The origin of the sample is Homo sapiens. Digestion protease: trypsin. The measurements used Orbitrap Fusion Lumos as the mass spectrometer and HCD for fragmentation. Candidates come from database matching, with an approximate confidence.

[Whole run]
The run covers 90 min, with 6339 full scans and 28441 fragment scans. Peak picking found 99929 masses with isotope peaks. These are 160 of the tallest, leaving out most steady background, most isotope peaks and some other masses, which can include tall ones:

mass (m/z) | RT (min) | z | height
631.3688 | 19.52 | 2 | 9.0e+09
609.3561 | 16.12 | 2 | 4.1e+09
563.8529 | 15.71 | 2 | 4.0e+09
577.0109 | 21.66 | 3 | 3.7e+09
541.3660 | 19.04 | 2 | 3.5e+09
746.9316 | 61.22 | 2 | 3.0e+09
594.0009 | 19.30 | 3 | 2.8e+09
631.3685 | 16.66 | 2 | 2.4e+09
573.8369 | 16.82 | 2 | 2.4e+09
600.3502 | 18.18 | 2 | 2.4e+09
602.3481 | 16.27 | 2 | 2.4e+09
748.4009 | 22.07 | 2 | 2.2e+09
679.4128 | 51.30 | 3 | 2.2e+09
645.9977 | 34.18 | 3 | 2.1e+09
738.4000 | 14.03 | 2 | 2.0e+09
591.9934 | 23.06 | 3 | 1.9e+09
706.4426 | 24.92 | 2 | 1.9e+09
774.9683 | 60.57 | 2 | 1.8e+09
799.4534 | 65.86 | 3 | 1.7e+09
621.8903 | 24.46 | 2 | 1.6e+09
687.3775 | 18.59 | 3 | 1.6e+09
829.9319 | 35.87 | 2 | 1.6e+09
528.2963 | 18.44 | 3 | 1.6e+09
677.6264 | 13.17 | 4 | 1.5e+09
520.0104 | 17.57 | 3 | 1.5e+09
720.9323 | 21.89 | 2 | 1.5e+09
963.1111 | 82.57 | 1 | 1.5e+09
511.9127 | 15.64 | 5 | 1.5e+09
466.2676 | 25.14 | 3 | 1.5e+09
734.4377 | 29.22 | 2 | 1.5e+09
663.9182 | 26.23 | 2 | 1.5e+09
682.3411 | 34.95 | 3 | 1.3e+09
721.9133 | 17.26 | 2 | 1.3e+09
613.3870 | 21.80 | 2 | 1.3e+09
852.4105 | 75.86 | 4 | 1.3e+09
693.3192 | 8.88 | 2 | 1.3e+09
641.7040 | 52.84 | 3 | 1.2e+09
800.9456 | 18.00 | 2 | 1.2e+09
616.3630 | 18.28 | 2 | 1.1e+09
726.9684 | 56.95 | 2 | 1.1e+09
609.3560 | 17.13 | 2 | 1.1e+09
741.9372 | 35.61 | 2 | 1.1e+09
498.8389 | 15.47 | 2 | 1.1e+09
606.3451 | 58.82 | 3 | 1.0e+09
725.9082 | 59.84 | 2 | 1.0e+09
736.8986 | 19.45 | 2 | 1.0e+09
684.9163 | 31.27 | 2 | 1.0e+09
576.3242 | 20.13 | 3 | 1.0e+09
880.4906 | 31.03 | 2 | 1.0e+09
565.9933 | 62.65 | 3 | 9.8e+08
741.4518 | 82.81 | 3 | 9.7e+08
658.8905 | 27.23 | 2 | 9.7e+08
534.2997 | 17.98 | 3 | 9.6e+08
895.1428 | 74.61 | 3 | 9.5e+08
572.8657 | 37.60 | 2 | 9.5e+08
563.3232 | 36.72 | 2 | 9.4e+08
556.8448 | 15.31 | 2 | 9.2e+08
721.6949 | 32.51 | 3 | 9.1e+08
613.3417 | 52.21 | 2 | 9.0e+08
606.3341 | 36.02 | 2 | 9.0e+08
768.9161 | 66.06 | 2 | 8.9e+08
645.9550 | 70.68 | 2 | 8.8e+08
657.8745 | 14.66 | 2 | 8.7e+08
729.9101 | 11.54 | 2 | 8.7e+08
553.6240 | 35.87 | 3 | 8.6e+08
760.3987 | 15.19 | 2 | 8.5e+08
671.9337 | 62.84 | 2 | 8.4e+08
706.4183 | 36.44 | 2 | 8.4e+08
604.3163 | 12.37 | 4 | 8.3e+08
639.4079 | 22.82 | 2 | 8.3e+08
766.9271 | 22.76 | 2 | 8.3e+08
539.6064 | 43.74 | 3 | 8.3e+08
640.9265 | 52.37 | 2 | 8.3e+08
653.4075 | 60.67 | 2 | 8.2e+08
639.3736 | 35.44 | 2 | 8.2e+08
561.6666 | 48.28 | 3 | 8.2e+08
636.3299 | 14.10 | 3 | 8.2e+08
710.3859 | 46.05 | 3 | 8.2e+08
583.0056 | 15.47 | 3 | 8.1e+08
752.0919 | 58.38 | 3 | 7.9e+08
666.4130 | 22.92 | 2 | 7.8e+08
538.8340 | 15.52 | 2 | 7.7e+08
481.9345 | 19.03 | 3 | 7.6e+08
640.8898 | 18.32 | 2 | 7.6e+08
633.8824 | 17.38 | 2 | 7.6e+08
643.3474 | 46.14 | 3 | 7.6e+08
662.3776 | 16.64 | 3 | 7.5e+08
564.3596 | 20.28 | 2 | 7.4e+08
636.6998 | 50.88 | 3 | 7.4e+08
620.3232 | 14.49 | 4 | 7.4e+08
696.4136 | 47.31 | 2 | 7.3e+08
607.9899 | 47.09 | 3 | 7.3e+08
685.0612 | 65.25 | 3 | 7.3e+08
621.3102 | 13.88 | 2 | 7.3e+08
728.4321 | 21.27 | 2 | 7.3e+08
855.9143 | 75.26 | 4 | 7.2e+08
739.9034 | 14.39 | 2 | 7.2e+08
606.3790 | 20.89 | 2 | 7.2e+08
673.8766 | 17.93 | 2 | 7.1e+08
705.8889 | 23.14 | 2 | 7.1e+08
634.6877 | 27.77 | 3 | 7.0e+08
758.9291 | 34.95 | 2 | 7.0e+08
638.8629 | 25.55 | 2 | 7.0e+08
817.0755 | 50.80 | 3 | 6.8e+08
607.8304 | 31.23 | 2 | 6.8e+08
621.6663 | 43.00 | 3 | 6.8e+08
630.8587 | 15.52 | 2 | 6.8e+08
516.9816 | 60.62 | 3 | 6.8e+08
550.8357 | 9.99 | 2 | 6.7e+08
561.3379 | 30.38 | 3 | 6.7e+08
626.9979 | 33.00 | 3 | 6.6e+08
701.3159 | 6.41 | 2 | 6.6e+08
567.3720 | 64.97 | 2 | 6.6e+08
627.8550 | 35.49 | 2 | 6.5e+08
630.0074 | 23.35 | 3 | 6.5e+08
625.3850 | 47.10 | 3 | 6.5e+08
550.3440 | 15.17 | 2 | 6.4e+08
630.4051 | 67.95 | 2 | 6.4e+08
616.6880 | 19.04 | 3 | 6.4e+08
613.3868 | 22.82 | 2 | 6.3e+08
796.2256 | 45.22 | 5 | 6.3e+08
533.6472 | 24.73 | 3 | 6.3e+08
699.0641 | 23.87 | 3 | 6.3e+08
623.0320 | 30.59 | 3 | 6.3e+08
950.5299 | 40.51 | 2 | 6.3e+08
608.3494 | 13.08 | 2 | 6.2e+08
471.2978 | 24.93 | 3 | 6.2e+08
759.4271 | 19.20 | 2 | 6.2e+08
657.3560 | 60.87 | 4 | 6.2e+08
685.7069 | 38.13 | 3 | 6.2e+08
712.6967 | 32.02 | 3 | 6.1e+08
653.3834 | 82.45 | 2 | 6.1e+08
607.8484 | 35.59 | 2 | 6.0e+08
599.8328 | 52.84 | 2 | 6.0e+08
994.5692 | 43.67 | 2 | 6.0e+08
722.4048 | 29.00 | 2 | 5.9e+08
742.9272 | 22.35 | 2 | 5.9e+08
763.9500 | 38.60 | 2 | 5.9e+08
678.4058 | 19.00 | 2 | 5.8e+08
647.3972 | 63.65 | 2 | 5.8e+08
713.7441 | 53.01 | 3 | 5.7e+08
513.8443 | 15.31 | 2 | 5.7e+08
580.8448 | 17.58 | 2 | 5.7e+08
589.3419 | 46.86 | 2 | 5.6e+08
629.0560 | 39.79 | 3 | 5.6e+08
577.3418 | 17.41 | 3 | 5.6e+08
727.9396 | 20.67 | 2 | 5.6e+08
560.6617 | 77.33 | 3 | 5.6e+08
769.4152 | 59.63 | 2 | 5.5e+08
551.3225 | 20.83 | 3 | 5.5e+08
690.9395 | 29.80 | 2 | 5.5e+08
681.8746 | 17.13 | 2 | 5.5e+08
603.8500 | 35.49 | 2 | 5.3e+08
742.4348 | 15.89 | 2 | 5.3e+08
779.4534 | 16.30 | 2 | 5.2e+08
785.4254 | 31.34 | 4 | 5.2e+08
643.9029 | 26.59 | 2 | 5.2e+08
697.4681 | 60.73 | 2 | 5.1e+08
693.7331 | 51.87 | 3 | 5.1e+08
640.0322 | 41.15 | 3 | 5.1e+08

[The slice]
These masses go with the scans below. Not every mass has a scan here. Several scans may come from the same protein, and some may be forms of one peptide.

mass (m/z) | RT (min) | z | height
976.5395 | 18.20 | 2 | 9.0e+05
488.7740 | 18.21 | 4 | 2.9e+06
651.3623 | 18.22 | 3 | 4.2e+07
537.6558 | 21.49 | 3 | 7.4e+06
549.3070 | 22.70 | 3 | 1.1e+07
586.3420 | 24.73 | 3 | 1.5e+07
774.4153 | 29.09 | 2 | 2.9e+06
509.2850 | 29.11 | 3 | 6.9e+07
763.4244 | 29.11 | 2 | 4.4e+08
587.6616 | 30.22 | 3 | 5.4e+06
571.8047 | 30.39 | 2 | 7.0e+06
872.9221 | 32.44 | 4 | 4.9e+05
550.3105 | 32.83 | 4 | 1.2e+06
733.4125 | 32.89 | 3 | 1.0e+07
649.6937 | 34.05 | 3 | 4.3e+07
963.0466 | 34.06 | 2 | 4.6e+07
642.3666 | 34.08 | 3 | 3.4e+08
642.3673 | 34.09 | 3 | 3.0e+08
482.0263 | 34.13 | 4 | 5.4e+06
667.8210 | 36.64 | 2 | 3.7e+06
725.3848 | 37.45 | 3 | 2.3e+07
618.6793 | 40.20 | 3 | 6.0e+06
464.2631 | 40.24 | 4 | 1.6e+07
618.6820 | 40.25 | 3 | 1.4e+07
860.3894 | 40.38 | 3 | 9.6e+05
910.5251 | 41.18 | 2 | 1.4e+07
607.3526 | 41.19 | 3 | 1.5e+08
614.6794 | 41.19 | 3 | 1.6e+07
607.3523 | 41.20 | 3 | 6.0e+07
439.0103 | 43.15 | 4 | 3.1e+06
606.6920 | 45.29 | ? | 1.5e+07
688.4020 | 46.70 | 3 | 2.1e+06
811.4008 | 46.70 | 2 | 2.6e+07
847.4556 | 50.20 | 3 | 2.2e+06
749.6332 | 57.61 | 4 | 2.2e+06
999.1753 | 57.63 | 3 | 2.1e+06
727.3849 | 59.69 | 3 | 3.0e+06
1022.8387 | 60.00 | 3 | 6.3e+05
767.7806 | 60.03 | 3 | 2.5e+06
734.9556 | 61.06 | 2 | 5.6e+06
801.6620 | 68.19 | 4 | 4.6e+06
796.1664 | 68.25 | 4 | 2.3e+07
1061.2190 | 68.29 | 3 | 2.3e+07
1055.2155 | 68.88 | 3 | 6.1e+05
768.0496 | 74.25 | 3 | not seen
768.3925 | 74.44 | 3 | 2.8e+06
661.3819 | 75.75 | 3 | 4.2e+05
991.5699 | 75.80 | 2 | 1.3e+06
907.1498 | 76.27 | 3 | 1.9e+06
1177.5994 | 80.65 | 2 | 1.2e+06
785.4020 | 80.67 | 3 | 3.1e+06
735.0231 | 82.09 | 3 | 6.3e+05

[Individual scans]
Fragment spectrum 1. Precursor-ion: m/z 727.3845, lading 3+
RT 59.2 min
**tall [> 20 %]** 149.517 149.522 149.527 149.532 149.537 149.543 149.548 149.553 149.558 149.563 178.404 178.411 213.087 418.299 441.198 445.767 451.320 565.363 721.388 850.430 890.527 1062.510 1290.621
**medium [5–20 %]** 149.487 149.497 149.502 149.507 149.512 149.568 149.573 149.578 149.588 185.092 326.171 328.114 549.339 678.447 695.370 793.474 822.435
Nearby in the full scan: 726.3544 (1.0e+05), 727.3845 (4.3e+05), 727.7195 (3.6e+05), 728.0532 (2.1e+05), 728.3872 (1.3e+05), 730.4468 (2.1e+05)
Ion assignments:
  451.320 y1
  565.363 y2
  678.447 y3
  793.474 y4
  890.527 y5
  445.767 y5++
  418.299 b1
  549.339 b2
  721.388 b4
  850.430 b5
  1062.510 b7
  1290.621 b9
  822.435 a5
  326.171 int PDL
  328.114 int DPD
  441.198 int PDLD
Shortlist:
* (tmtpro)-LMGDEPDLDPDINK(tmtpro) | secure

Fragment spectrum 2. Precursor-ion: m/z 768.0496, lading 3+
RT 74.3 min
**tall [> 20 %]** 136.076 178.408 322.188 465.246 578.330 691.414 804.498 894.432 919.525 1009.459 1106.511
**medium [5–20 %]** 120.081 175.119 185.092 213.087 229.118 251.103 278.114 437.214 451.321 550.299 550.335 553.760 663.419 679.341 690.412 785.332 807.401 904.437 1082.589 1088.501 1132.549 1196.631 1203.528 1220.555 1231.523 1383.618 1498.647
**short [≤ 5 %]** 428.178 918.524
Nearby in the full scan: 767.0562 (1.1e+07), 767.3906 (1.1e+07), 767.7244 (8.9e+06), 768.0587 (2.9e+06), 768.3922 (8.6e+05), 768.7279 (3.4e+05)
Ion assignments:
  175.119 y1
  322.188 y2
  437.214 y3
  550.299 y4
  679.341 y5
  807.401 y6
  894.432 y7
  1009.459 y8
  1106.511 y9
  553.760 y9++
  1220.555 y10
  1383.618 y11
  1498.647 y12
  465.246 b1
  578.330 b2
  691.414 b3
  804.498 b4
  919.525 b5
  1082.589 b6
  1196.631 b7
  1088.501 y9-H2O
  1203.528 y10-NH3
  550.335 a2
  663.419 a3
  185.092 int PD-CO
  213.087 int PD
  229.118 int ID
  278.114 int YN
  428.178 int PDSQ
  120.081 Imm-F
  136.076 Imm-Y
Shortlist:
* (tmtpro)-C(cam)LLIDYNPDSQELDFR | secure

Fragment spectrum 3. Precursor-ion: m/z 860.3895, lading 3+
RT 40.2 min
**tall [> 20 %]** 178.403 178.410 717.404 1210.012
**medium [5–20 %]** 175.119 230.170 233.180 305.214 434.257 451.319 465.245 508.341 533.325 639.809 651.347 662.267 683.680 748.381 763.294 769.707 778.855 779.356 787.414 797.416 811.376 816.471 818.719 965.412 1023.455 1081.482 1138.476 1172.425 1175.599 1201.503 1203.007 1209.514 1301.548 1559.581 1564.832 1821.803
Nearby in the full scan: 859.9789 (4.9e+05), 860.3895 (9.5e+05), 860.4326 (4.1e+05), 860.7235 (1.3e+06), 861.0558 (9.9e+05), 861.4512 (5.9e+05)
Ion assignments: none made
Shortlist: none found

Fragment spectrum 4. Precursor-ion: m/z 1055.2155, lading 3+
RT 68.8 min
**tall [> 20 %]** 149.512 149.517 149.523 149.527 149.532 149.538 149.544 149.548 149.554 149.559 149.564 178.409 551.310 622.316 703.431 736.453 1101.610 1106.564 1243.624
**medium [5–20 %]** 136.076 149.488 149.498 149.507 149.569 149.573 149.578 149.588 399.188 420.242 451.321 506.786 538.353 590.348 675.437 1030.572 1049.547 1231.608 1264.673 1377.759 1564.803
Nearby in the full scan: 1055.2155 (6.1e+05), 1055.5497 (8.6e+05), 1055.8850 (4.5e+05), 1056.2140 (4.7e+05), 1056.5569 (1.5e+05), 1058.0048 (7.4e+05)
Ion assignments:
  451.321 y1
  538.353 y2
  736.453 y4
  1106.564 y8
  1243.624 y9
  622.316 y9++
  420.242 b1
  590.348 b3
  703.431 b4
  1030.572 b7
  1101.610 b8
  1264.673 b9
  1377.759 b10
  675.437 a4
  1049.547 prec-NH3+++
  399.188 int PTEA
  136.076 Imm-Y
Shortlist:
* (tmtpro)-DLGLPTEAYISVEEVHDDGT(-h2o)PTSK(tmtpro) | uncertain
* (tmtpro)-DLGLPTEAYISVEEVHDD(-h2o)GTPTSK(tmtpro) | outside chance
* (tmtpro)-DLGLPTEAYISVEEVHD(-h2o)DGTPTSK(tmtpro) | outside chance

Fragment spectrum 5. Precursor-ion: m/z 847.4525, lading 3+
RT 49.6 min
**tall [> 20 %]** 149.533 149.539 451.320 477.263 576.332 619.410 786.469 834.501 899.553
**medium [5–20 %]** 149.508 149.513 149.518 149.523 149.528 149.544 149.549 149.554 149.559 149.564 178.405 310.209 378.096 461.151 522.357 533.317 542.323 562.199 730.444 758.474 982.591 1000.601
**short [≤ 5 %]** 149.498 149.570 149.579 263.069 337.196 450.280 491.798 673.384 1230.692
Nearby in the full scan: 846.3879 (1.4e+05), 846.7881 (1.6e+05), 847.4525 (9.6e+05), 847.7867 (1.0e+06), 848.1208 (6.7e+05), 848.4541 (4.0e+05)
Ion assignments:
  451.320 y1
  522.357 y2
  619.410 y3
  310.209 y3++
  834.501 y5
  477.263 b2
  576.332 b3
  673.384 b4
  786.469 b5
  899.553 b6
  1000.601 b7
  1230.692 b9
  730.444 y4-NH3
  982.591 b7-H2O
  758.474 a5
  263.069 int DM(ox)
  378.096 int DDM(ox)
  461.151 int TEDD
Shortlist:
* (tmtpro)-GDVPILTTEDDM(ox)VSQPAK(tmtpro) | secure

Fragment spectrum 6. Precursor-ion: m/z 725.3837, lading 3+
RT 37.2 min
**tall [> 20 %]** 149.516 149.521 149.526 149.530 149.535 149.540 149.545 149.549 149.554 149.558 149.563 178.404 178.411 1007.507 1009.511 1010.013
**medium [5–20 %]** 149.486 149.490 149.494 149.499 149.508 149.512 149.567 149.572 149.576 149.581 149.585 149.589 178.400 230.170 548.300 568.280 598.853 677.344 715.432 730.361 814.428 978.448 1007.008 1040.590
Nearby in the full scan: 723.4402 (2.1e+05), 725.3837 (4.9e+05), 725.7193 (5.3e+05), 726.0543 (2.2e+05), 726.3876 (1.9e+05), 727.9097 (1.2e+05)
Ion assignments: none made
Shortlist: not identified

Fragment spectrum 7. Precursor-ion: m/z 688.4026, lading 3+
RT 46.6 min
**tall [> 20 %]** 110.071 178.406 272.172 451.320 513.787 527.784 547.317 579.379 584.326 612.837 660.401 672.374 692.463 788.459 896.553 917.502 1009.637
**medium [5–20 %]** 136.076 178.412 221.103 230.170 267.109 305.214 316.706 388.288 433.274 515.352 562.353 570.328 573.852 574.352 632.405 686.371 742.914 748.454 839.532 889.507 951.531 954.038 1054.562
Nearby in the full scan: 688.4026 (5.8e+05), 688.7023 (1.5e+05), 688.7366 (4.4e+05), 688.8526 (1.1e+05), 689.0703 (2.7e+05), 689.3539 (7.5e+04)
Ion assignments:
  451.320 y1
  579.379 y2
  692.463 y3
  839.532 y4
  896.553 y5
  1009.637 y6
  573.852 y7++
  433.274 b1
  547.317 b2
  660.401 b3
  788.459 b4
  917.502 b5
  1054.562 b6
  527.784 b6++
  584.326 b7++
  612.837 b8++
  686.371 b9++
  742.914 b10++
  562.353 y2-NH3
  632.405 a3
  889.507 a5
  267.109 int EH
  110.071 Imm-H
  305.214 whole tag
  574.352 y7++ M+1
Shortlist:
* (tmtpro)-QNIQEHLGFLQK(tmtpro) | secure

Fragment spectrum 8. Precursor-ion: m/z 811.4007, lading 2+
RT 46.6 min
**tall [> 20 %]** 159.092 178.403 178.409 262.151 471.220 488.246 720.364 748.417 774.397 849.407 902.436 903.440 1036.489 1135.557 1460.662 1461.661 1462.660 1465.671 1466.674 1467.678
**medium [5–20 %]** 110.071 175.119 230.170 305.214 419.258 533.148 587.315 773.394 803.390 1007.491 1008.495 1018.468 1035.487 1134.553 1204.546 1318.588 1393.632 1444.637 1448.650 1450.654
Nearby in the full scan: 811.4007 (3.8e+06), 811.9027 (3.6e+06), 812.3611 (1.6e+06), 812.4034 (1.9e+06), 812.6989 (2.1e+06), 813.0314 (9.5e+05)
Ion assignments:
  175.119 y1
  262.151 y2
  488.246 y4
  587.315 y5
  773.394 y6
  902.436 y7
  419.258 b1
  720.364 b3
  849.407 b4
  1035.487 b5
  1134.553 b6
  471.220 y4-NH3
  1018.468 b5-NH3
  1007.491 a5
  159.092 Imm-W
  305.214 whole tag
  1008.495 a5 M+1
Shortlist:
* (tmtpro)-NWDEWVPESR | secure

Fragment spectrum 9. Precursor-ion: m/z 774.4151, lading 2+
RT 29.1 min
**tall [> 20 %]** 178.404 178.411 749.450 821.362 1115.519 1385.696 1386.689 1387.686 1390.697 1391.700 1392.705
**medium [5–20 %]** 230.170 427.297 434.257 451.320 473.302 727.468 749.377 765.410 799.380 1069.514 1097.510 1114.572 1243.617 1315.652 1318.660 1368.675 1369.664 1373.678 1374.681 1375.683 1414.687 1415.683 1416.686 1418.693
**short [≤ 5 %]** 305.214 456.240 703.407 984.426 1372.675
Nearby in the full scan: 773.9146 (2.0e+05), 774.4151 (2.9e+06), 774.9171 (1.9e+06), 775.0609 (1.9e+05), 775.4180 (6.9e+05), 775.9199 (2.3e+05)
Ion assignments:
  451.320 y1
  727.468 y3
  1114.572 y6
  434.257 b1
  821.362 b4
  984.426 b5
  1097.510 b6
  1069.514 a6
  765.410 prec-H2O++
  305.214 whole tag
Shortlist:
* (tmtpro)-ESYDYLK(tmtpro) + a sodium ion in place of a proton (+21.982 Da) (site open) | outside chance

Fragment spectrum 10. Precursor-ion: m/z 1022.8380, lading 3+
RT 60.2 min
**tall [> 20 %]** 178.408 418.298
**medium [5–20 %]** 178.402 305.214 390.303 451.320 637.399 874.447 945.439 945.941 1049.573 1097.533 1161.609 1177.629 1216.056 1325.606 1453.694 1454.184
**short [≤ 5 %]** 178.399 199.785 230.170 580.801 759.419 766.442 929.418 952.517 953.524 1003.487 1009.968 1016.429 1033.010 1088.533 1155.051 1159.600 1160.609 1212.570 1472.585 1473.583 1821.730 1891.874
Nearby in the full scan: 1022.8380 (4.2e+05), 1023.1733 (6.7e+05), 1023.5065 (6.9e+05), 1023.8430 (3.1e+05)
Ion assignments:
  451.320 y1
  637.399 y2
  766.442 y3
  952.517 y4
  1049.573 y5
  1177.629 y6
  418.298 b1
  759.419 b4
  874.447 b5
  1003.487 b6
  1159.600 b7
  945.439 b13++
  1160.609 y6-NH3
  580.801 y6-NH3++
  945.941 y12-NH3++
  390.303 a1
  305.214 whole tag
  1161.609 y6-NH3 M+1
Shortlist:
* (tmtpro)-LPEDDERPPEEYDQPWEWK(tmtpro) | secure

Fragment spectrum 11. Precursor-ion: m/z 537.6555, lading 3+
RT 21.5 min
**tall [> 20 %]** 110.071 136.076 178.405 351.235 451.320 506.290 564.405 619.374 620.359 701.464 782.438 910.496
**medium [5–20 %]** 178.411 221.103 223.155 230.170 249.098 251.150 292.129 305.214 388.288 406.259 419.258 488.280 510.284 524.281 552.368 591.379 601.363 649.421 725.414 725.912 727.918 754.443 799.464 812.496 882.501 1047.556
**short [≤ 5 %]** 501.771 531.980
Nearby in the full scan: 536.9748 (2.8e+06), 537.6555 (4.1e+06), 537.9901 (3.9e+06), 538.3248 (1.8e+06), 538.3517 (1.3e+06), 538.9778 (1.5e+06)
Ion assignments:
  451.320 y1
  564.405 y2
  701.464 y3
  351.235 y3++
  419.258 b1
  506.290 b2
  619.374 b3
  782.438 b4
  910.496 b5
  1047.556 b6
  524.281 b6++
  812.496 y4-NH3
  488.280 b2-H2O
  601.363 b3-H2O
  591.379 a3
  754.443 a4
  882.501 a5
  531.980 prec-NH3+++
  223.155 int HI-CO
  251.150 int HI
  292.129 int YQ
  110.071 Imm-H
  136.076 Imm-Y
  305.214 whole tag
Shortlist:
* (tmtpro)-NSLYQHIK(tmtpro) | secure

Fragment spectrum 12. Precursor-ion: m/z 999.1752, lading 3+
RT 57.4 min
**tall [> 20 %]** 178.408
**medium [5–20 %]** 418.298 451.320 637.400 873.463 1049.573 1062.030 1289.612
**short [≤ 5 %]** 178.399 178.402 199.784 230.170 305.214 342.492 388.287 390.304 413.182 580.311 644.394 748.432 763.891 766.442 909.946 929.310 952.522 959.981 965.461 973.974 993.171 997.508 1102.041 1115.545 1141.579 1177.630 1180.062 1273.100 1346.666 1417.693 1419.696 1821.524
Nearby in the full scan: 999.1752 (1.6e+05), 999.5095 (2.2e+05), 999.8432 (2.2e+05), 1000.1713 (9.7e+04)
Ion assignments:
  451.320 y1
  637.400 y2
  766.442 y3
  952.522 y4
  1049.573 y5
  1177.630 y6
  997.508 y13++
  1062.030 y14++
  1289.612 y18++
  418.298 b1
  644.394 b3
  873.463 b5
  763.891 b11++
  909.946 b13++
  973.974 b14++
  1115.545 b16++
  1180.062 b17++
  1273.100 b18++
  748.432 y3-H2O
  580.311 y6-H2O++
  1141.579 b7-NH3
  965.461 b14-NH3++
  390.304 a1
  993.171 prec-H2O+++
  413.182 int PWE
  305.214 whole tag
Shortlist:
* (tmtpro)-LPENDERPAAEYEQPWEWK(tmtpro) | secure

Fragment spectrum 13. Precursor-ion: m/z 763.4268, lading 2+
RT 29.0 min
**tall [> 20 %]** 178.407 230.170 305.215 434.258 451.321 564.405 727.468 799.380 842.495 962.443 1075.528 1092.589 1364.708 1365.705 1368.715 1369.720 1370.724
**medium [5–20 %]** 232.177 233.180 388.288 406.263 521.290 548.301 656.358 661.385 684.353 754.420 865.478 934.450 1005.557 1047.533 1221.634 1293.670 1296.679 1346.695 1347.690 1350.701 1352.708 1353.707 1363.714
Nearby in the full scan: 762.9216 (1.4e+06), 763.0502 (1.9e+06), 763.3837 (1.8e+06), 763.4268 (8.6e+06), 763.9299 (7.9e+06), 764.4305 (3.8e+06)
Ion assignments:
  451.321 y1
  564.405 y2
  727.468 y3
  842.495 y4
  1005.557 y5
  1092.589 y6
  434.258 b1
  521.290 b2
  684.353 b3
  799.380 b4
  962.443 b5
  1075.528 b6
  406.263 a1
  656.358 a3
  934.450 a5
  1047.533 a6
  754.420 prec-H2O++
  305.215 whole tag
Shortlist:
* (tmtpro)-ESYDYLK(tmtpro) | secure

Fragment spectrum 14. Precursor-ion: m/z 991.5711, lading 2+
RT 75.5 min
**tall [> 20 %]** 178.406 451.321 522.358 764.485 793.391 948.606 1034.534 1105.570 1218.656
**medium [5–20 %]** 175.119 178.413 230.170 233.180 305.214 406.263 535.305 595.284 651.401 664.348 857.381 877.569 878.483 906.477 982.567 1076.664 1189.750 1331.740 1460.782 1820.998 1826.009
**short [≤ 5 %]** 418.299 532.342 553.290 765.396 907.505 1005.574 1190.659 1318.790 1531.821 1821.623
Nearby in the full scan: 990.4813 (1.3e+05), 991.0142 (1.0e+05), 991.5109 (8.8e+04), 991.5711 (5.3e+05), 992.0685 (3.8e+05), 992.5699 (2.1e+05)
Ion assignments:
  451.321 y1
  522.358 y2
  651.401 y3
  764.485 y4
  877.569 y5
  948.606 y6
  1076.664 y7
  1189.750 y8
  1318.790 y9
  406.263 b1
  535.305 b2
  664.348 b3
  793.391 b4
  906.477 b5
  1034.534 b6
  1105.570 b7
  1218.656 b8
  1331.740 b9
  1460.782 b10
  1531.821 b11
  765.396 a4
  878.483 a5
  1190.659 a8
  982.567 prec-H2O++
  305.214 whole tag
Shortlist:
* (tmtpro)-TEEELQAILEAK(tmtpro) | secure

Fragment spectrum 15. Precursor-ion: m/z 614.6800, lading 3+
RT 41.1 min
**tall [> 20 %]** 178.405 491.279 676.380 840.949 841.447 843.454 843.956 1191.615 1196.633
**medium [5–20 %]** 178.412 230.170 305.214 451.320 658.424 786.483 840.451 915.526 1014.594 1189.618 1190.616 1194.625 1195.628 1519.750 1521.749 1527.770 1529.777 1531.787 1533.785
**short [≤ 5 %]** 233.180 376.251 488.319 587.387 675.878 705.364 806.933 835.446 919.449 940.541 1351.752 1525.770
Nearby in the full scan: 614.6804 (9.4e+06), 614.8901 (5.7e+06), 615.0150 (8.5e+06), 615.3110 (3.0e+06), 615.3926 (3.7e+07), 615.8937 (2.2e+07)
Ion assignments: none made
Shortlist: unidentified

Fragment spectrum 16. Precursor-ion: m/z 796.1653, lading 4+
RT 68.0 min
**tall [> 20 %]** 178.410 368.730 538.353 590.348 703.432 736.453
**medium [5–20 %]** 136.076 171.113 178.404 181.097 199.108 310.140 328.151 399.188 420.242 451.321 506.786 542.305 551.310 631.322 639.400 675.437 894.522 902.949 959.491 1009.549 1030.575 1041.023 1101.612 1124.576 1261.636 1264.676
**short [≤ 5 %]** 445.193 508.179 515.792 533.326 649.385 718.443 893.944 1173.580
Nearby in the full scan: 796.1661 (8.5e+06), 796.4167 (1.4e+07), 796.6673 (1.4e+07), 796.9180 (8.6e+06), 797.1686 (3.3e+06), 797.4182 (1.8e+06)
Ion assignments:
  451.321 y1
  538.353 y2
  639.400 y3
  736.453 y4
  368.730 y4++
  894.522 y6
  1009.549 y7
  1124.576 y8
  1261.636 y9
  631.322 y9++
  902.949 y14++
  959.491 y15++
  1041.023 y16++
  420.242 b1
  533.326 b2
  590.348 b3
  703.432 b4
  1030.575 b7
  1101.612 b8
  1264.676 b9
  718.443 y4-H2O
  893.944 y14-H2O++
  675.437 a4
  171.113 int LG
  181.097 int PT-H2O
  199.108 int PT
  310.140 int PTE-H2O
  328.151 int PTE
  399.188 int PTEA
  445.193 int SVEE
  136.076 Imm-Y
Shortlist:
* (tmtpro)-DLGLPTEAYISVEEVHDDGTPTSK(tmtpro) | secure

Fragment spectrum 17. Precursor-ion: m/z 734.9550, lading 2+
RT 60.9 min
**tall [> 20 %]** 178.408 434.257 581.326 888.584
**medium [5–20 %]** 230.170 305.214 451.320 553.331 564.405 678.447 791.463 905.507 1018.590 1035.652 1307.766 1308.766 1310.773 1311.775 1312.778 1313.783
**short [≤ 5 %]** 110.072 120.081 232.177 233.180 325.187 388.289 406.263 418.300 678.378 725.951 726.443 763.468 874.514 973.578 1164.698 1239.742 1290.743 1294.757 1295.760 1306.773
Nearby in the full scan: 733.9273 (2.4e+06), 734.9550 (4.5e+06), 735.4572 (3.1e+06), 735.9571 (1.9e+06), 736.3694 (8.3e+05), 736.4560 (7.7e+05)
Ion assignments:
  451.320 y1
  564.405 y2
  678.447 y3
  888.584 y5
  1035.652 y6
  434.257 b1
  581.326 b2
  678.378 b3
  791.463 b4
  905.507 b5
  1018.590 b6
  406.263 a1
  553.331 a2
  763.468 a4
  725.951 prec-H2O++
  726.443 prec-NH3++
  325.187 int PLN
  120.081 Imm-F
  305.214 whole tag
Shortlist:
* (tmtpro)-EFPLNLK(tmtpro) | probable
* (tmtpro)-EFPINLK(tmtpro) | outside chance

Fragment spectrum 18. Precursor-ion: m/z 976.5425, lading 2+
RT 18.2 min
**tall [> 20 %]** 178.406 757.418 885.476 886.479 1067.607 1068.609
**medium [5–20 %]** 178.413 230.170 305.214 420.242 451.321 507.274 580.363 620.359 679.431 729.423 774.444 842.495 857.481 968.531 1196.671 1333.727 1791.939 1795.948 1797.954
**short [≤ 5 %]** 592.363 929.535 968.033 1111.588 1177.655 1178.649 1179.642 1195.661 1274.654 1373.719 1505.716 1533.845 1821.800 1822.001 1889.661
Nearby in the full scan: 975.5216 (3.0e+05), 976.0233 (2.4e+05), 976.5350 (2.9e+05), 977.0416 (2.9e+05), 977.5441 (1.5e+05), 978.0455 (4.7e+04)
Ion assignments:
  451.321 y1
  580.363 y2
  679.431 y3
  842.495 y4
  1067.607 y6
  1195.661 y7
  420.242 b1
  507.274 b2
  620.359 b3
  757.418 b4
  885.476 b5
  1177.655 y7-H2O
  1178.649 y7-NH3
  592.363 a3
  729.423 a4
  857.481 a5
  968.033 prec-NH3++
  305.214 whole tag
  886.479 b5 M+1
  968.531 prec-NH3++ M+1
  1068.609 y6 M+1
Shortlist:
* (tmtpro)-DSLHQPQYVEK(tmtpro) | secure

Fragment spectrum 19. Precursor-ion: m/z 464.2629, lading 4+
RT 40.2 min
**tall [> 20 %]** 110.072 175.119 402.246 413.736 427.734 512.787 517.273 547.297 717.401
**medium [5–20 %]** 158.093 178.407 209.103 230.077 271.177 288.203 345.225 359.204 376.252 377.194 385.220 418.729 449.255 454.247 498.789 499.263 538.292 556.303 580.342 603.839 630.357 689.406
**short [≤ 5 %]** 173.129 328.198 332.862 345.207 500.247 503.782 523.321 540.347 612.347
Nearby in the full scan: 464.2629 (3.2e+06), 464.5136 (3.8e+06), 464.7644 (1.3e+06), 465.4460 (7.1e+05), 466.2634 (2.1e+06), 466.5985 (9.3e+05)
Ion assignments:
  175.119 y1
  288.203 y2
  345.225 y3
  402.246 y4
  517.273 y5
  630.357 y6
  376.252 b1
  523.321 b2
  580.342 b3
  717.401 b4
  359.204 b4++
  427.734 b5++
  512.787 b7++
  556.303 b8++
  158.093 y1-NH3
  271.177 y2-NH3
  328.198 y3-NH3
  385.220 y4-NH3
  499.263 y5-H2O
  500.247 y5-NH3
  612.347 y6-H2O
  418.729 b5-H2O++
  454.247 b6-H2O++
  503.782 b7-H2O++
  547.297 b8-H2O++
  603.839 b9-H2O++
  689.406 a4
  209.103 int HA
  230.077 int DGG
  110.072 Imm-H
Shortlist:
* (tmtpro)-AFGHHAVSLLDGGLR | secure

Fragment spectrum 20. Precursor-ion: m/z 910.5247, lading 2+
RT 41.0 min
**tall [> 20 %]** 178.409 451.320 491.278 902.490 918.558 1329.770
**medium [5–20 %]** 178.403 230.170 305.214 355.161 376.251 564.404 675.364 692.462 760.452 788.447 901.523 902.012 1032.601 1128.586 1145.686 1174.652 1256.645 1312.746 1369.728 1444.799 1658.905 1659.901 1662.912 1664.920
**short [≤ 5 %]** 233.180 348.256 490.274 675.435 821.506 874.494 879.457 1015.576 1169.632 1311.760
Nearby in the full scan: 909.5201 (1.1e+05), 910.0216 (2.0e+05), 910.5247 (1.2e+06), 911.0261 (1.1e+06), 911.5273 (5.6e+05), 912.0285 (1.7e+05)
Ion assignments:
  451.320 y1
  564.404 y2
  692.462 y3
  821.506 y4
  918.558 y5
  1032.601 y6
  1145.686 y7
  1329.770 y9
  1444.799 y10
  376.251 b1
  491.278 b2
  675.364 b4
  788.447 b5
  902.490 b6
  1128.586 b8
  1256.645 b9
  1369.728 b10
  675.435 y3-NH3
  1015.576 y6-NH3
  1311.760 y9-H2O
  1312.746 y9-NH3
  348.256 a1
  760.452 a5
  874.494 a6
  901.523 prec-H2O++
  902.012 prec-NH3++
  355.161 int PEQ
  305.214 whole tag
Shortlist:
* (tmtpro)-ADPSLNPEQLK(tmtpro) | secure

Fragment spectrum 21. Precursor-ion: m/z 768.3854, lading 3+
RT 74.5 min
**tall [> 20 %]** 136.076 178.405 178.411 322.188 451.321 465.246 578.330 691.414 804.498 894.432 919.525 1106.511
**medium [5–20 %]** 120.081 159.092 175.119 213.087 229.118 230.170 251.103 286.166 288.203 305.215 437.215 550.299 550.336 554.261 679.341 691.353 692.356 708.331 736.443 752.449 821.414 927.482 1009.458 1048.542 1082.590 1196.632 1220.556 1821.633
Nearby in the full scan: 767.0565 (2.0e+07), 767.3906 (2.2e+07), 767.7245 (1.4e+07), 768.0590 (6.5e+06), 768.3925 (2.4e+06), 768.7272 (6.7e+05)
Ion assignments:
  175.119 y1
  322.188 y2
  437.215 y3
  550.299 y4
  679.341 y5
  894.432 y7
  1009.458 y8
  1106.511 y9
  1220.556 y10
  465.246 b1
  578.330 b2
  691.414 b3
  804.498 b4
  919.525 b5
  1082.590 b6
  1196.632 b7
  550.336 a2
  213.087 int PD
  229.118 int ID
  120.081 Imm-F
  136.076 Imm-Y
  305.215 whole tag
Shortlist:
* (tmtpro)-C(cam)LLIDYNPDSQELDFR via the M+1 peak | secure

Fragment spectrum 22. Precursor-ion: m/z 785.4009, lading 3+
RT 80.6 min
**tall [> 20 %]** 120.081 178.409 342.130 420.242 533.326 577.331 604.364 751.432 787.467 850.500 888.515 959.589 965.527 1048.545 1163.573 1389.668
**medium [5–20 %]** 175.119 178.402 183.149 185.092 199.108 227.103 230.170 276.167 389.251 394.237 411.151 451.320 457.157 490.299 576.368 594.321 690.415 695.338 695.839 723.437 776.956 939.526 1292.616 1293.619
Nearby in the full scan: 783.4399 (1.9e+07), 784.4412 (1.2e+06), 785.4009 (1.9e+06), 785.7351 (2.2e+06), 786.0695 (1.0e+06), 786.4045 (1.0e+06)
Ion assignments:
  175.119 y1
  276.167 y2
  389.251 y3
  490.299 y4
  577.331 y5
  690.415 y6
  787.467 y7
  394.237 y7++
  888.515 y8
  1048.545 y9
  1163.573 y10
  1292.616 y11
  1389.668 y12
  695.338 y12++
  420.242 b1
  533.326 b2
  604.364 b3
  751.432 b4
  850.500 b5
  965.527 b6
  576.368 a3
  723.437 a4
  199.108 int TP
  227.103 int PE
  342.130 int DPE
  457.157 int DPED
  120.081 Imm-F
  695.839 y12++ M+1
  1293.619 y11 M+1
Shortlist:
* (tmtpro)-DLAFVDPEDC(cam)TPLSTITR | secure

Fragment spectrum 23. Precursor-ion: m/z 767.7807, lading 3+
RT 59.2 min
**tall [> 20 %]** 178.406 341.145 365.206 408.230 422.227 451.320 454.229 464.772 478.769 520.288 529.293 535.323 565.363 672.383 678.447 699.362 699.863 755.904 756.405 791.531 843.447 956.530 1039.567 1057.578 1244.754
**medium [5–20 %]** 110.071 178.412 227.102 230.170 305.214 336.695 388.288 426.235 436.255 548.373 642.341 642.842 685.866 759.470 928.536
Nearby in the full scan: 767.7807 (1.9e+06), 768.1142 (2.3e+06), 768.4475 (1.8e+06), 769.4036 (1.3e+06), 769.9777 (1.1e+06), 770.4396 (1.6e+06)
Ion assignments:
  451.320 y1
  565.363 y2
  678.447 y3
  791.531 y4
  1244.754 y8
  436.255 b1
  535.323 b2
  672.383 b3
  336.695 b3++
  365.206 b4++
  843.447 b5
  422.227 b5++
  956.530 b6
  478.769 b6++
  1057.578 b7
  529.293 b7++
  642.341 b9++
  699.362 b10++
  755.904 b11++
  1039.567 b7-H2O
  520.288 b7-H2O++
  928.536 a6
  227.102 int PE
  341.145 int PEN
  426.235 int NITP
  454.229 int PENI
  110.071 Imm-H
  305.214 whole tag
  642.842 b9++ M+1
  699.863 b10++ M+1
  756.405 b11++ M+1
Shortlist:
* (tmtpro)-MVHGNITPENIILNK(tmtpro) | secure

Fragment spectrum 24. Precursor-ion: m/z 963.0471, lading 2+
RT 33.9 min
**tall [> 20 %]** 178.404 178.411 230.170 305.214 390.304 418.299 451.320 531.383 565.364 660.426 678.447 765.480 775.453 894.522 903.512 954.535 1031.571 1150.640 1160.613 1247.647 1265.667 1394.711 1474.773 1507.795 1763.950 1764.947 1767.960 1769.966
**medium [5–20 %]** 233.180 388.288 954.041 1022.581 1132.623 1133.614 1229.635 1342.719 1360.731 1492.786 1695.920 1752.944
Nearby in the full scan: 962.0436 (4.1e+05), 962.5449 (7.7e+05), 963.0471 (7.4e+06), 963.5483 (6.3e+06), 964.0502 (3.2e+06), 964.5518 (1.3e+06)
Ion assignments:
  451.320 y1
  565.364 y2
  678.447 y3
  765.480 y4
  894.522 y5
  1022.581 y6
  1150.640 y7
  1265.667 y8
  1394.711 y9
  1507.795 y10
  418.299 b1
  531.383 b2
  660.426 b3
  775.453 b4
  903.512 b5
  1031.571 b6
  1160.613 b7
  1247.647 b8
  1360.731 b9
  1474.773 b10
  1132.623 y7-H2O
  1133.614 y7-NH3
  1229.635 b8-H2O
  1342.719 b9-H2O
  390.304 a1
  954.041 prec-H2O++
  954.535 prec-NH3++
  305.214 whole tag
Shortlist:
* (tmtpro)-IIEDQQESLNK(tmtpro) | secure

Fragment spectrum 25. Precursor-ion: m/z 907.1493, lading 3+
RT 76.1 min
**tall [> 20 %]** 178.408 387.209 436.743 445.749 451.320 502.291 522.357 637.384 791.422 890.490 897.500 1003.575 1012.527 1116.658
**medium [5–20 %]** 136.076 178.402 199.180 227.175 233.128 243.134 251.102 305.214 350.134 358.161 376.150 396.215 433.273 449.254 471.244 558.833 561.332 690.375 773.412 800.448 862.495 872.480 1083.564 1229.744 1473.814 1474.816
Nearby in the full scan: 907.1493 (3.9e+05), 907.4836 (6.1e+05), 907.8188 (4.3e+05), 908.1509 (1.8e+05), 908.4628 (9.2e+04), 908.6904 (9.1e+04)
Ion assignments:
  451.320 y1
  522.357 y2
  637.384 y3
  800.448 y4
  897.500 y5
  449.254 y5++
  1012.527 y6
  1083.564 y7
  433.273 b1
  561.332 b2
  690.375 b3
  791.422 b4
  890.490 b5
  1003.575 b6
  1116.658 b7
  1229.744 b8
  1473.814 b10
  773.412 b4-H2O
  872.480 b5-H2O
  862.495 a5
  199.180 int II-CO
  227.175 int II
  243.134 int LE
  350.134 int DYA
  358.161 int LED
  376.150 int DPY
  471.244 int ILED
  136.076 Imm-Y
  305.214 whole tag
  1474.816 b10 M+1
Shortlist:
* (tmtpro)-QQETVIILEDYADPYDAK(tmtpro) | secure

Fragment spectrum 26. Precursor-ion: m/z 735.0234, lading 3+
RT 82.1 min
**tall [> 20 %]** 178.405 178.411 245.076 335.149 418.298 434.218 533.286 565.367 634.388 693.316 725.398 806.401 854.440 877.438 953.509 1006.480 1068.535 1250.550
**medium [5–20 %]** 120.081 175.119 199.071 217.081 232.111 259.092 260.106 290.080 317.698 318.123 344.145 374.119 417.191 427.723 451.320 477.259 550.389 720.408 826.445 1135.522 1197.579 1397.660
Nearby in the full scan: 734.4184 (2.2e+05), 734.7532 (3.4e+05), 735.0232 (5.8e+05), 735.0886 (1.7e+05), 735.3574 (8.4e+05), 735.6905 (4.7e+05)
Ion assignments:
  175.119 y1
  335.149 y2
  434.218 y3
  533.286 y4
  693.316 y5
  806.401 y6
  877.438 y7
  1006.480 y8
  1135.522 y9
  1250.550 y10
  418.298 b1
  565.367 b2
  725.398 b3
  854.440 b4
  953.509 b5
  1068.535 b6
  1197.579 b7
  1397.660 b9
  318.123 y2-NH3
  417.191 y3-NH3
  826.445 a4
  217.081 int DE-CO
  232.111 int C(cam)V-CO
  245.076 int DE
  259.092 int EE
  260.106 int C(cam)V
  290.080 int C(cam)E
  344.145 int EVD
  374.119 int DEE
  120.081 Imm-F
Shortlist:
* (tmtpro)-LFC(cam)EVDEEAIC(cam)VVC(cam)R | secure

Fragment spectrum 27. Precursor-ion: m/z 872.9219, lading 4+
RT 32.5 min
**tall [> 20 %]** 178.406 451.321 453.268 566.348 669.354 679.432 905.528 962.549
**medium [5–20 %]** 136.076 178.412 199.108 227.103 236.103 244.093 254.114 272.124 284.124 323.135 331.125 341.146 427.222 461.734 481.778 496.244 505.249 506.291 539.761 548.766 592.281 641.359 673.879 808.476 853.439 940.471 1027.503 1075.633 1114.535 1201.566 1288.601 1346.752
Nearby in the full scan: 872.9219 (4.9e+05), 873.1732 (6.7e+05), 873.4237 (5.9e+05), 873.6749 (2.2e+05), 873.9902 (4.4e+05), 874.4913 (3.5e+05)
Ion assignments:
  451.321 y1
  566.348 y2
  679.432 y3
  808.476 y4
  905.528 y5
  453.268 y5++
  962.549 y6
  481.778 y6++
  1075.633 y7
  1346.752 y10
  673.879 y10++
  506.291 b2
  669.354 b3
  853.439 b5
  940.471 b6
  1027.503 b7
  1114.535 b8
  1201.566 b9
  1288.601 b10
  641.359 a3
  199.108 int PE-CO
  227.103 int PE
  254.114 int PSS-H2O
  272.124 int PSS
  284.124 int GPE
  136.076 Imm-Y
Shortlist:
* (tmtpro)-SNYPSSSSSSSSSSSSASSSPSSLGPELDK(tmtpro) | secure

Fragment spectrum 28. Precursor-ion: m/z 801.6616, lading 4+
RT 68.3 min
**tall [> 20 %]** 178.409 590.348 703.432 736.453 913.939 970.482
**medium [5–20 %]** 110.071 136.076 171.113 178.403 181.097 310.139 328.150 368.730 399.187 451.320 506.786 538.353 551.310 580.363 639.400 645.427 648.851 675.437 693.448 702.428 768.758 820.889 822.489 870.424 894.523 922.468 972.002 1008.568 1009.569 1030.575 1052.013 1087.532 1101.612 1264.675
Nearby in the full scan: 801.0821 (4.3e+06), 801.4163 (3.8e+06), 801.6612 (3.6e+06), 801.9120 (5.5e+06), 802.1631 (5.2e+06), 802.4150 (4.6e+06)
Compared with scan 16, the neutral mass is about 21.99 Da heavier. Recurring here: scan 16's b8, b9, y1, y2, y3, y4, y4++ and y6. Shifted by that mass, divided by the ion's charge: that scan's y14++ to 913.939, y15++ to 970.482, y16++ to 1052.013.
Ion assignments:
  451.320 y1
  538.353 y2
  639.400 y3
  736.453 y4
  368.730 y4++
  894.523 y6
  820.889 y12++
  870.424 y13++
  913.939 y14++
  970.482 y15++
  1052.013 y16++
  1087.532 y17++
  590.348 b3
  703.432 b4
  1030.575 b7
  1101.612 b8
  1264.675 b9
  675.437 a4
  171.113 int LG
  310.139 int PTE-H2O
  328.150 int PTE
  399.187 int PTEA
  110.071 Imm-H
  136.076 Imm-Y
Shortlist:
* (tmtpro)-DLGLPTEAYISVEEVHDDGTPTSK(tmtpro), carrying a sodium ion in place of a proton (+21.982 Da) at an undetermined site | probable

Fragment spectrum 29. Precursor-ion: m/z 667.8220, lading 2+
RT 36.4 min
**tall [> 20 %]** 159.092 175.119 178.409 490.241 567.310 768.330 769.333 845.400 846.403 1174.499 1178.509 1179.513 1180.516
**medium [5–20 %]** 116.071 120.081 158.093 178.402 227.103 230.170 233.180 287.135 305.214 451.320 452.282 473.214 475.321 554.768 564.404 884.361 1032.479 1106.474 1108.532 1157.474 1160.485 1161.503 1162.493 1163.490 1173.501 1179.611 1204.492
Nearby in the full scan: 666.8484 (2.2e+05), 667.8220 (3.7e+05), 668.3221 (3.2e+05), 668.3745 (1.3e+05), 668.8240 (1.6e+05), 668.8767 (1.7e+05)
Ion assignments:
  175.119 y1
  490.241 y3
  768.330 y5
  452.282 b1
  567.310 b2
  845.400 b4
  158.093 y1-NH3
  287.135 y2-NH3
  473.214 y3-NH3
  120.081 Imm-F
  159.092 Imm-W
  305.214 whole tag
Shortlist:
* (tmtpro)-FDYDWER | probable

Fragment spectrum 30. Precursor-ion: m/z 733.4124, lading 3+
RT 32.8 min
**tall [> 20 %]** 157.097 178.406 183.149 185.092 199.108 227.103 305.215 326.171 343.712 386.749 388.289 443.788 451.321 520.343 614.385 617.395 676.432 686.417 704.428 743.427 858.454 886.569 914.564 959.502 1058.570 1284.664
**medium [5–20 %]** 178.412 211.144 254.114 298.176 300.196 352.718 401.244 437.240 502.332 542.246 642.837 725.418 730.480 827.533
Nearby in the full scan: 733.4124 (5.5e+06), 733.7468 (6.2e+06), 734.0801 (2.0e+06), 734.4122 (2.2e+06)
Ion assignments:
  451.321 y1
  614.385 y2
  743.427 y3
  858.454 y4
  959.502 y5
  1058.570 y6
  1284.664 y8
  642.837 y8++
  185.092 b2
  704.428 b4
  352.718 b4++
  401.244 b5++
  914.564 b6
  725.418 y3-H2O
  254.114 b3-H2O
  686.417 b4-H2O
  343.712 b4-H2O++
  157.097 a2
  676.432 a4
  886.569 a6
  183.149 int PL-CO
  199.108 int PE-CO
  211.144 int PL
  227.103 int PE
  326.171 int PEV
  437.240 int PLPE
  502.332 int SK(tmtpro)-H2O
  520.343 int SK(tmtpro)
  542.246 int PEVTD
  617.395 int PSK(tmtpro)
  730.480 int SK(tmtpro)PL
  827.533 int PSK(tmtpro)PL
  305.215 whole tag
Shortlist:
* SPSK(tmtpro)PLPEVTDEYK(tmtpro) | secure

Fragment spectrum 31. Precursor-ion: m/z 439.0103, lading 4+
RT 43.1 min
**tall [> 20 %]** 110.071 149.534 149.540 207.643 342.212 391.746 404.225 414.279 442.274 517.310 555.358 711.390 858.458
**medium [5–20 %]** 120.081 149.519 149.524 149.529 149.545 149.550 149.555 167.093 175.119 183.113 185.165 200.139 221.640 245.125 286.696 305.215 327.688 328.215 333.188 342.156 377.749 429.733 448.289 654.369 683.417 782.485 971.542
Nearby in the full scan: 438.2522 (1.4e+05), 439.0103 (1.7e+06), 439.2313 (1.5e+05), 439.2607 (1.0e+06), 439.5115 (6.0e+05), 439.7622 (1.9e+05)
Ion assignments:
  175.119 y1
  333.188 y3
  404.225 y4
  517.310 y5
  654.369 y6
  327.688 y6++
  711.390 y7
  858.458 y8
  429.733 y8++
  971.542 y9
  442.274 b1
  221.640 b1++
  555.358 b2
  683.417 b3
  342.212 b3++
  782.485 b4
  391.746 b4++
  448.289 b5++
  245.125 y2-NH3
  414.279 a1
  342.156 int FGH
  110.071 Imm-H
  120.081 Imm-F
  305.215 whole tag
Shortlist:
* (tmtpro)-HLQVIFGHLAASR | secure

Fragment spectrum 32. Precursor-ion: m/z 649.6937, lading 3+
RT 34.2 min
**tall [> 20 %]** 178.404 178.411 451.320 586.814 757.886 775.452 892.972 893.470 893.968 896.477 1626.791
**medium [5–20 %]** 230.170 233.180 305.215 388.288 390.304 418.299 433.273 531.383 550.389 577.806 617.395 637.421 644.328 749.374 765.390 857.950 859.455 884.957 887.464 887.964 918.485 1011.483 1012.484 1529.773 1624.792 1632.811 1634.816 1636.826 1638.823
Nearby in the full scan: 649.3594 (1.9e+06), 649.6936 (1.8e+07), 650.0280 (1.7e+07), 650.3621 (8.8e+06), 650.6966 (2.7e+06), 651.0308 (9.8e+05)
Compared with scan 24, the neutral mass is about 21.98 Da heavier. Shared peaks include that scan's b1, b2, b4 and y1. Moved by the same mass: that scan's y10 to 1529.773.
Ion assignments:
  451.320 y1
  586.814 y7++
  644.328 y8++
  1529.773 y10
  765.390 y10++
  418.299 b1
  531.383 b2
  775.452 b4
  577.806 y7-H2O++
  390.304 a1
  305.215 whole tag
Shortlist:
* (tmtpro)-IIEDQQESLNK(tmtpro), carrying a sodium ion in place of a proton (+21.982 Da) at an undetermined site | probable

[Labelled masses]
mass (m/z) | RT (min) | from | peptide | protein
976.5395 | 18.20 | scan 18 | (tmtpro)-DSLHQPQYVEK(tmtpro) | USP9X (or a close relative)
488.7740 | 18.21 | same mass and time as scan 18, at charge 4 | (tmtpro)-DSLHQPQYVEK(tmtpro) | USP9X (or a close relative)
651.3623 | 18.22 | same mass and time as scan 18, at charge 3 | (tmtpro)-DSLHQPQYVEK(tmtpro) | USP9X (or a close relative)
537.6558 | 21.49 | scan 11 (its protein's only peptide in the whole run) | (tmtpro)-NSLYQHIK(tmtpro) | GZF1 (rests on one peptide)
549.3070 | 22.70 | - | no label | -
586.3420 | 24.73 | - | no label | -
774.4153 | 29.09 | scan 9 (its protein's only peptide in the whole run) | (tmtpro)-ESYDYLK(tmtpro) with a sodium ion in place of a proton (+21.982 Da); the site is not settled (only a guess) | VPS29, if the peptide is right (rests on one peptide)
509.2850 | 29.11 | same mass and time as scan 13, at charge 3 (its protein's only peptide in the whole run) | (tmtpro)-ESYDYLK(tmtpro) | VPS29 (rests on one peptide)
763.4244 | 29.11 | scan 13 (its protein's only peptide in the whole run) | (tmtpro)-ESYDYLK(tmtpro) | VPS29 (rests on one peptide)
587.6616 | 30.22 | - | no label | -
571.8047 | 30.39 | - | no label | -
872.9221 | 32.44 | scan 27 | (tmtpro)-SNYPSSSSSSSSSSSSASSSPSSLGPELDK(tmtpro) | SHE
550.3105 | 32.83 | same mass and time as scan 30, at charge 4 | SPSK(tmtpro)PLPEVTDEYK(tmtpro) | SSB
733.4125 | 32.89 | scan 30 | SPSK(tmtpro)PLPEVTDEYK(tmtpro) | SSB
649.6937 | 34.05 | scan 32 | (tmtpro)-IIEDQQESLNK(tmtpro), carrying a sodium ion in place of a proton (+21.982 Da) at an undetermined site | SSB
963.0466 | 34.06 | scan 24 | (tmtpro)-IIEDQQESLNK(tmtpro) | SSB
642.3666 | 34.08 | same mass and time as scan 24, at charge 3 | (tmtpro)-IIEDQQESLNK(tmtpro) | SSB
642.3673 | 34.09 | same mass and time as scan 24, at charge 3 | (tmtpro)-IIEDQQESLNK(tmtpro) | SSB
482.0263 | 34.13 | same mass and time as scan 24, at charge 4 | (tmtpro)-IIEDQQESLNK(tmtpro) | SSB
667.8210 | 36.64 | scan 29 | (tmtpro)-FDYDWER | USP9X (or a close relative)
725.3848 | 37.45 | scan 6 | no label | -
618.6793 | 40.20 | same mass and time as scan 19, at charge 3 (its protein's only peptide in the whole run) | (tmtpro)-AFGHHAVSLLDGGLR | MPST (rests on one peptide)
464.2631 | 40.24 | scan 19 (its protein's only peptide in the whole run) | (tmtpro)-AFGHHAVSLLDGGLR | MPST (rests on one peptide)
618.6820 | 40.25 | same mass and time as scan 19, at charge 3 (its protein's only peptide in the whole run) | (tmtpro)-AFGHHAVSLLDGGLR | MPST (rests on one peptide)
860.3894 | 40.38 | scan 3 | no label | -
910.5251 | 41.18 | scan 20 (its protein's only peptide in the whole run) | (tmtpro)-ADPSLNPEQLK(tmtpro) | PACSIN2 (rests on one peptide)
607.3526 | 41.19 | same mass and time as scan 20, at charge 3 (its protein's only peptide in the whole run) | (tmtpro)-ADPSLNPEQLK(tmtpro) | PACSIN2 (rests on one peptide)
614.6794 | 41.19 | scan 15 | no label | -
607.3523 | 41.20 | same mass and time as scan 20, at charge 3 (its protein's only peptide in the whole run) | (tmtpro)-ADPSLNPEQLK(tmtpro) | PACSIN2 (rests on one peptide)
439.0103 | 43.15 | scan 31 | (tmtpro)-HLQVIFGHLAASR | USP9X
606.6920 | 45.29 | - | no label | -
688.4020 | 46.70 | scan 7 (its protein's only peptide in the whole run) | (tmtpro)-QNIQEHLGFLQK(tmtpro) | ATR (rests on one peptide)
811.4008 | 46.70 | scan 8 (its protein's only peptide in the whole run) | (tmtpro)-NWDEWVPESR | MORF4L1 (rests on one peptide)
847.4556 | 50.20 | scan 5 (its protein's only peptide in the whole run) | (tmtpro)-GDVPILTTEDDM(ox)VSQPAK(tmtpro) | MTX3 (rests on one peptide)
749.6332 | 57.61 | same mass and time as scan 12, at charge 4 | (tmtpro)-LPENDERPAAEYEQPWEWK(tmtpro) | SHE
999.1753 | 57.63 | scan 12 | (tmtpro)-LPENDERPAAEYEQPWEWK(tmtpro) | SHE
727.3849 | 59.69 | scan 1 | (tmtpro)-LMGDEPDLDPDINK(tmtpro) | USP9X (or a close relative)
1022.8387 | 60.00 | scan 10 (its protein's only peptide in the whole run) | (tmtpro)-LPEDDERPPEEYDQPWEWK(tmtpro) | SHF (rests on one peptide)
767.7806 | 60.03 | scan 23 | (tmtpro)-MVHGNITPENIILNK(tmtpro) | SCYL2
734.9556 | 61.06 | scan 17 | (tmtpro)-EFPLNLK(tmtpro) | SHE (or a close relative)
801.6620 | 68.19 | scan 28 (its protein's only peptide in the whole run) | (tmtpro)-DLGLPTEAYISVEEVHDDGTPTSK(tmtpro) + a sodium ion in place of a proton (+21.982 Da) (site open) | PSMD7 (rests on one peptide)
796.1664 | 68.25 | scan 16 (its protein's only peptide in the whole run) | (tmtpro)-DLGLPTEAYISVEEVHDDGTPTSK(tmtpro) | PSMD7 (rests on one peptide)
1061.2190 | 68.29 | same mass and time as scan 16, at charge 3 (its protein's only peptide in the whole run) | (tmtpro)-DLGLPTEAYISVEEVHDDGTPTSK(tmtpro) | PSMD7 (rests on one peptide)
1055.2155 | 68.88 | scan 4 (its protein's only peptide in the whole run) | (tmtpro)-DLGLPTEAYISVEEVHDDGT(-h2o)PTSK(tmtpro) (site uncertain) | PSMD7 (rests on one peptide)
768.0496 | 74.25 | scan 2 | (tmtpro)-C(cam)LLIDYNPDSQELDFR | PPAN
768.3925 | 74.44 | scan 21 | (tmtpro)-C(cam)LLIDYNPDSQELDFR via the M+1 peak | PPAN
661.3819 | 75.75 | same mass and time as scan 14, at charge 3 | (tmtpro)-TEEELQAILEAK(tmtpro) | PPAN
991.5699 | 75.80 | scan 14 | (tmtpro)-TEEELQAILEAK(tmtpro) | PPAN
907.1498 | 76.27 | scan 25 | (tmtpro)-QQETVIILEDYADPYDAK(tmtpro) | SHE
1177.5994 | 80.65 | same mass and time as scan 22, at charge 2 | (tmtpro)-DLAFVDPEDC(cam)TPLSTITR | CNNM3
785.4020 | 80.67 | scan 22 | (tmtpro)-DLAFVDPEDC(cam)TPLSTITR | CNNM3
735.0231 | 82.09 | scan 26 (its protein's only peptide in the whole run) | (tmtpro)-LFC(cam)EVDEEAIC(cam)VVC(cam)R | TRIM41 (rests on one peptide)

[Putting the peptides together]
- Scans 1, 18, 29 and 31: 4 peptides of Ubiquitin carboxyl-terminal hydrolase 9X (USP9X, Q93008). These scans cover residues 402-412, 704-717, 1646-1658 and 1800-1806 of its 2554 residues. 3 of the peptides could also come from a close relative.
- Scans 2, 14 and 21: 2 peptides of Suppressor of SWI4 1 homolog (PPAN, Q9NQ55). These scans cover residues 180-195 and 304-315 of its 473 residues.
- Scans 12, 17, 25 and 27: 4 peptides of SH2 domain-containing adapter protein E (SHE, Q5VZ18). These scans cover residues 44-50, 159-188, 194-211 and 314-332 of its 495 residues. 1 of the peptides could also come from a close relative.
- Scans 24, 30 and 32: 2 peptides of Lupus La protein (SSB, P05455). These scans cover residues 92-105 and 318-328 of its 408 residues.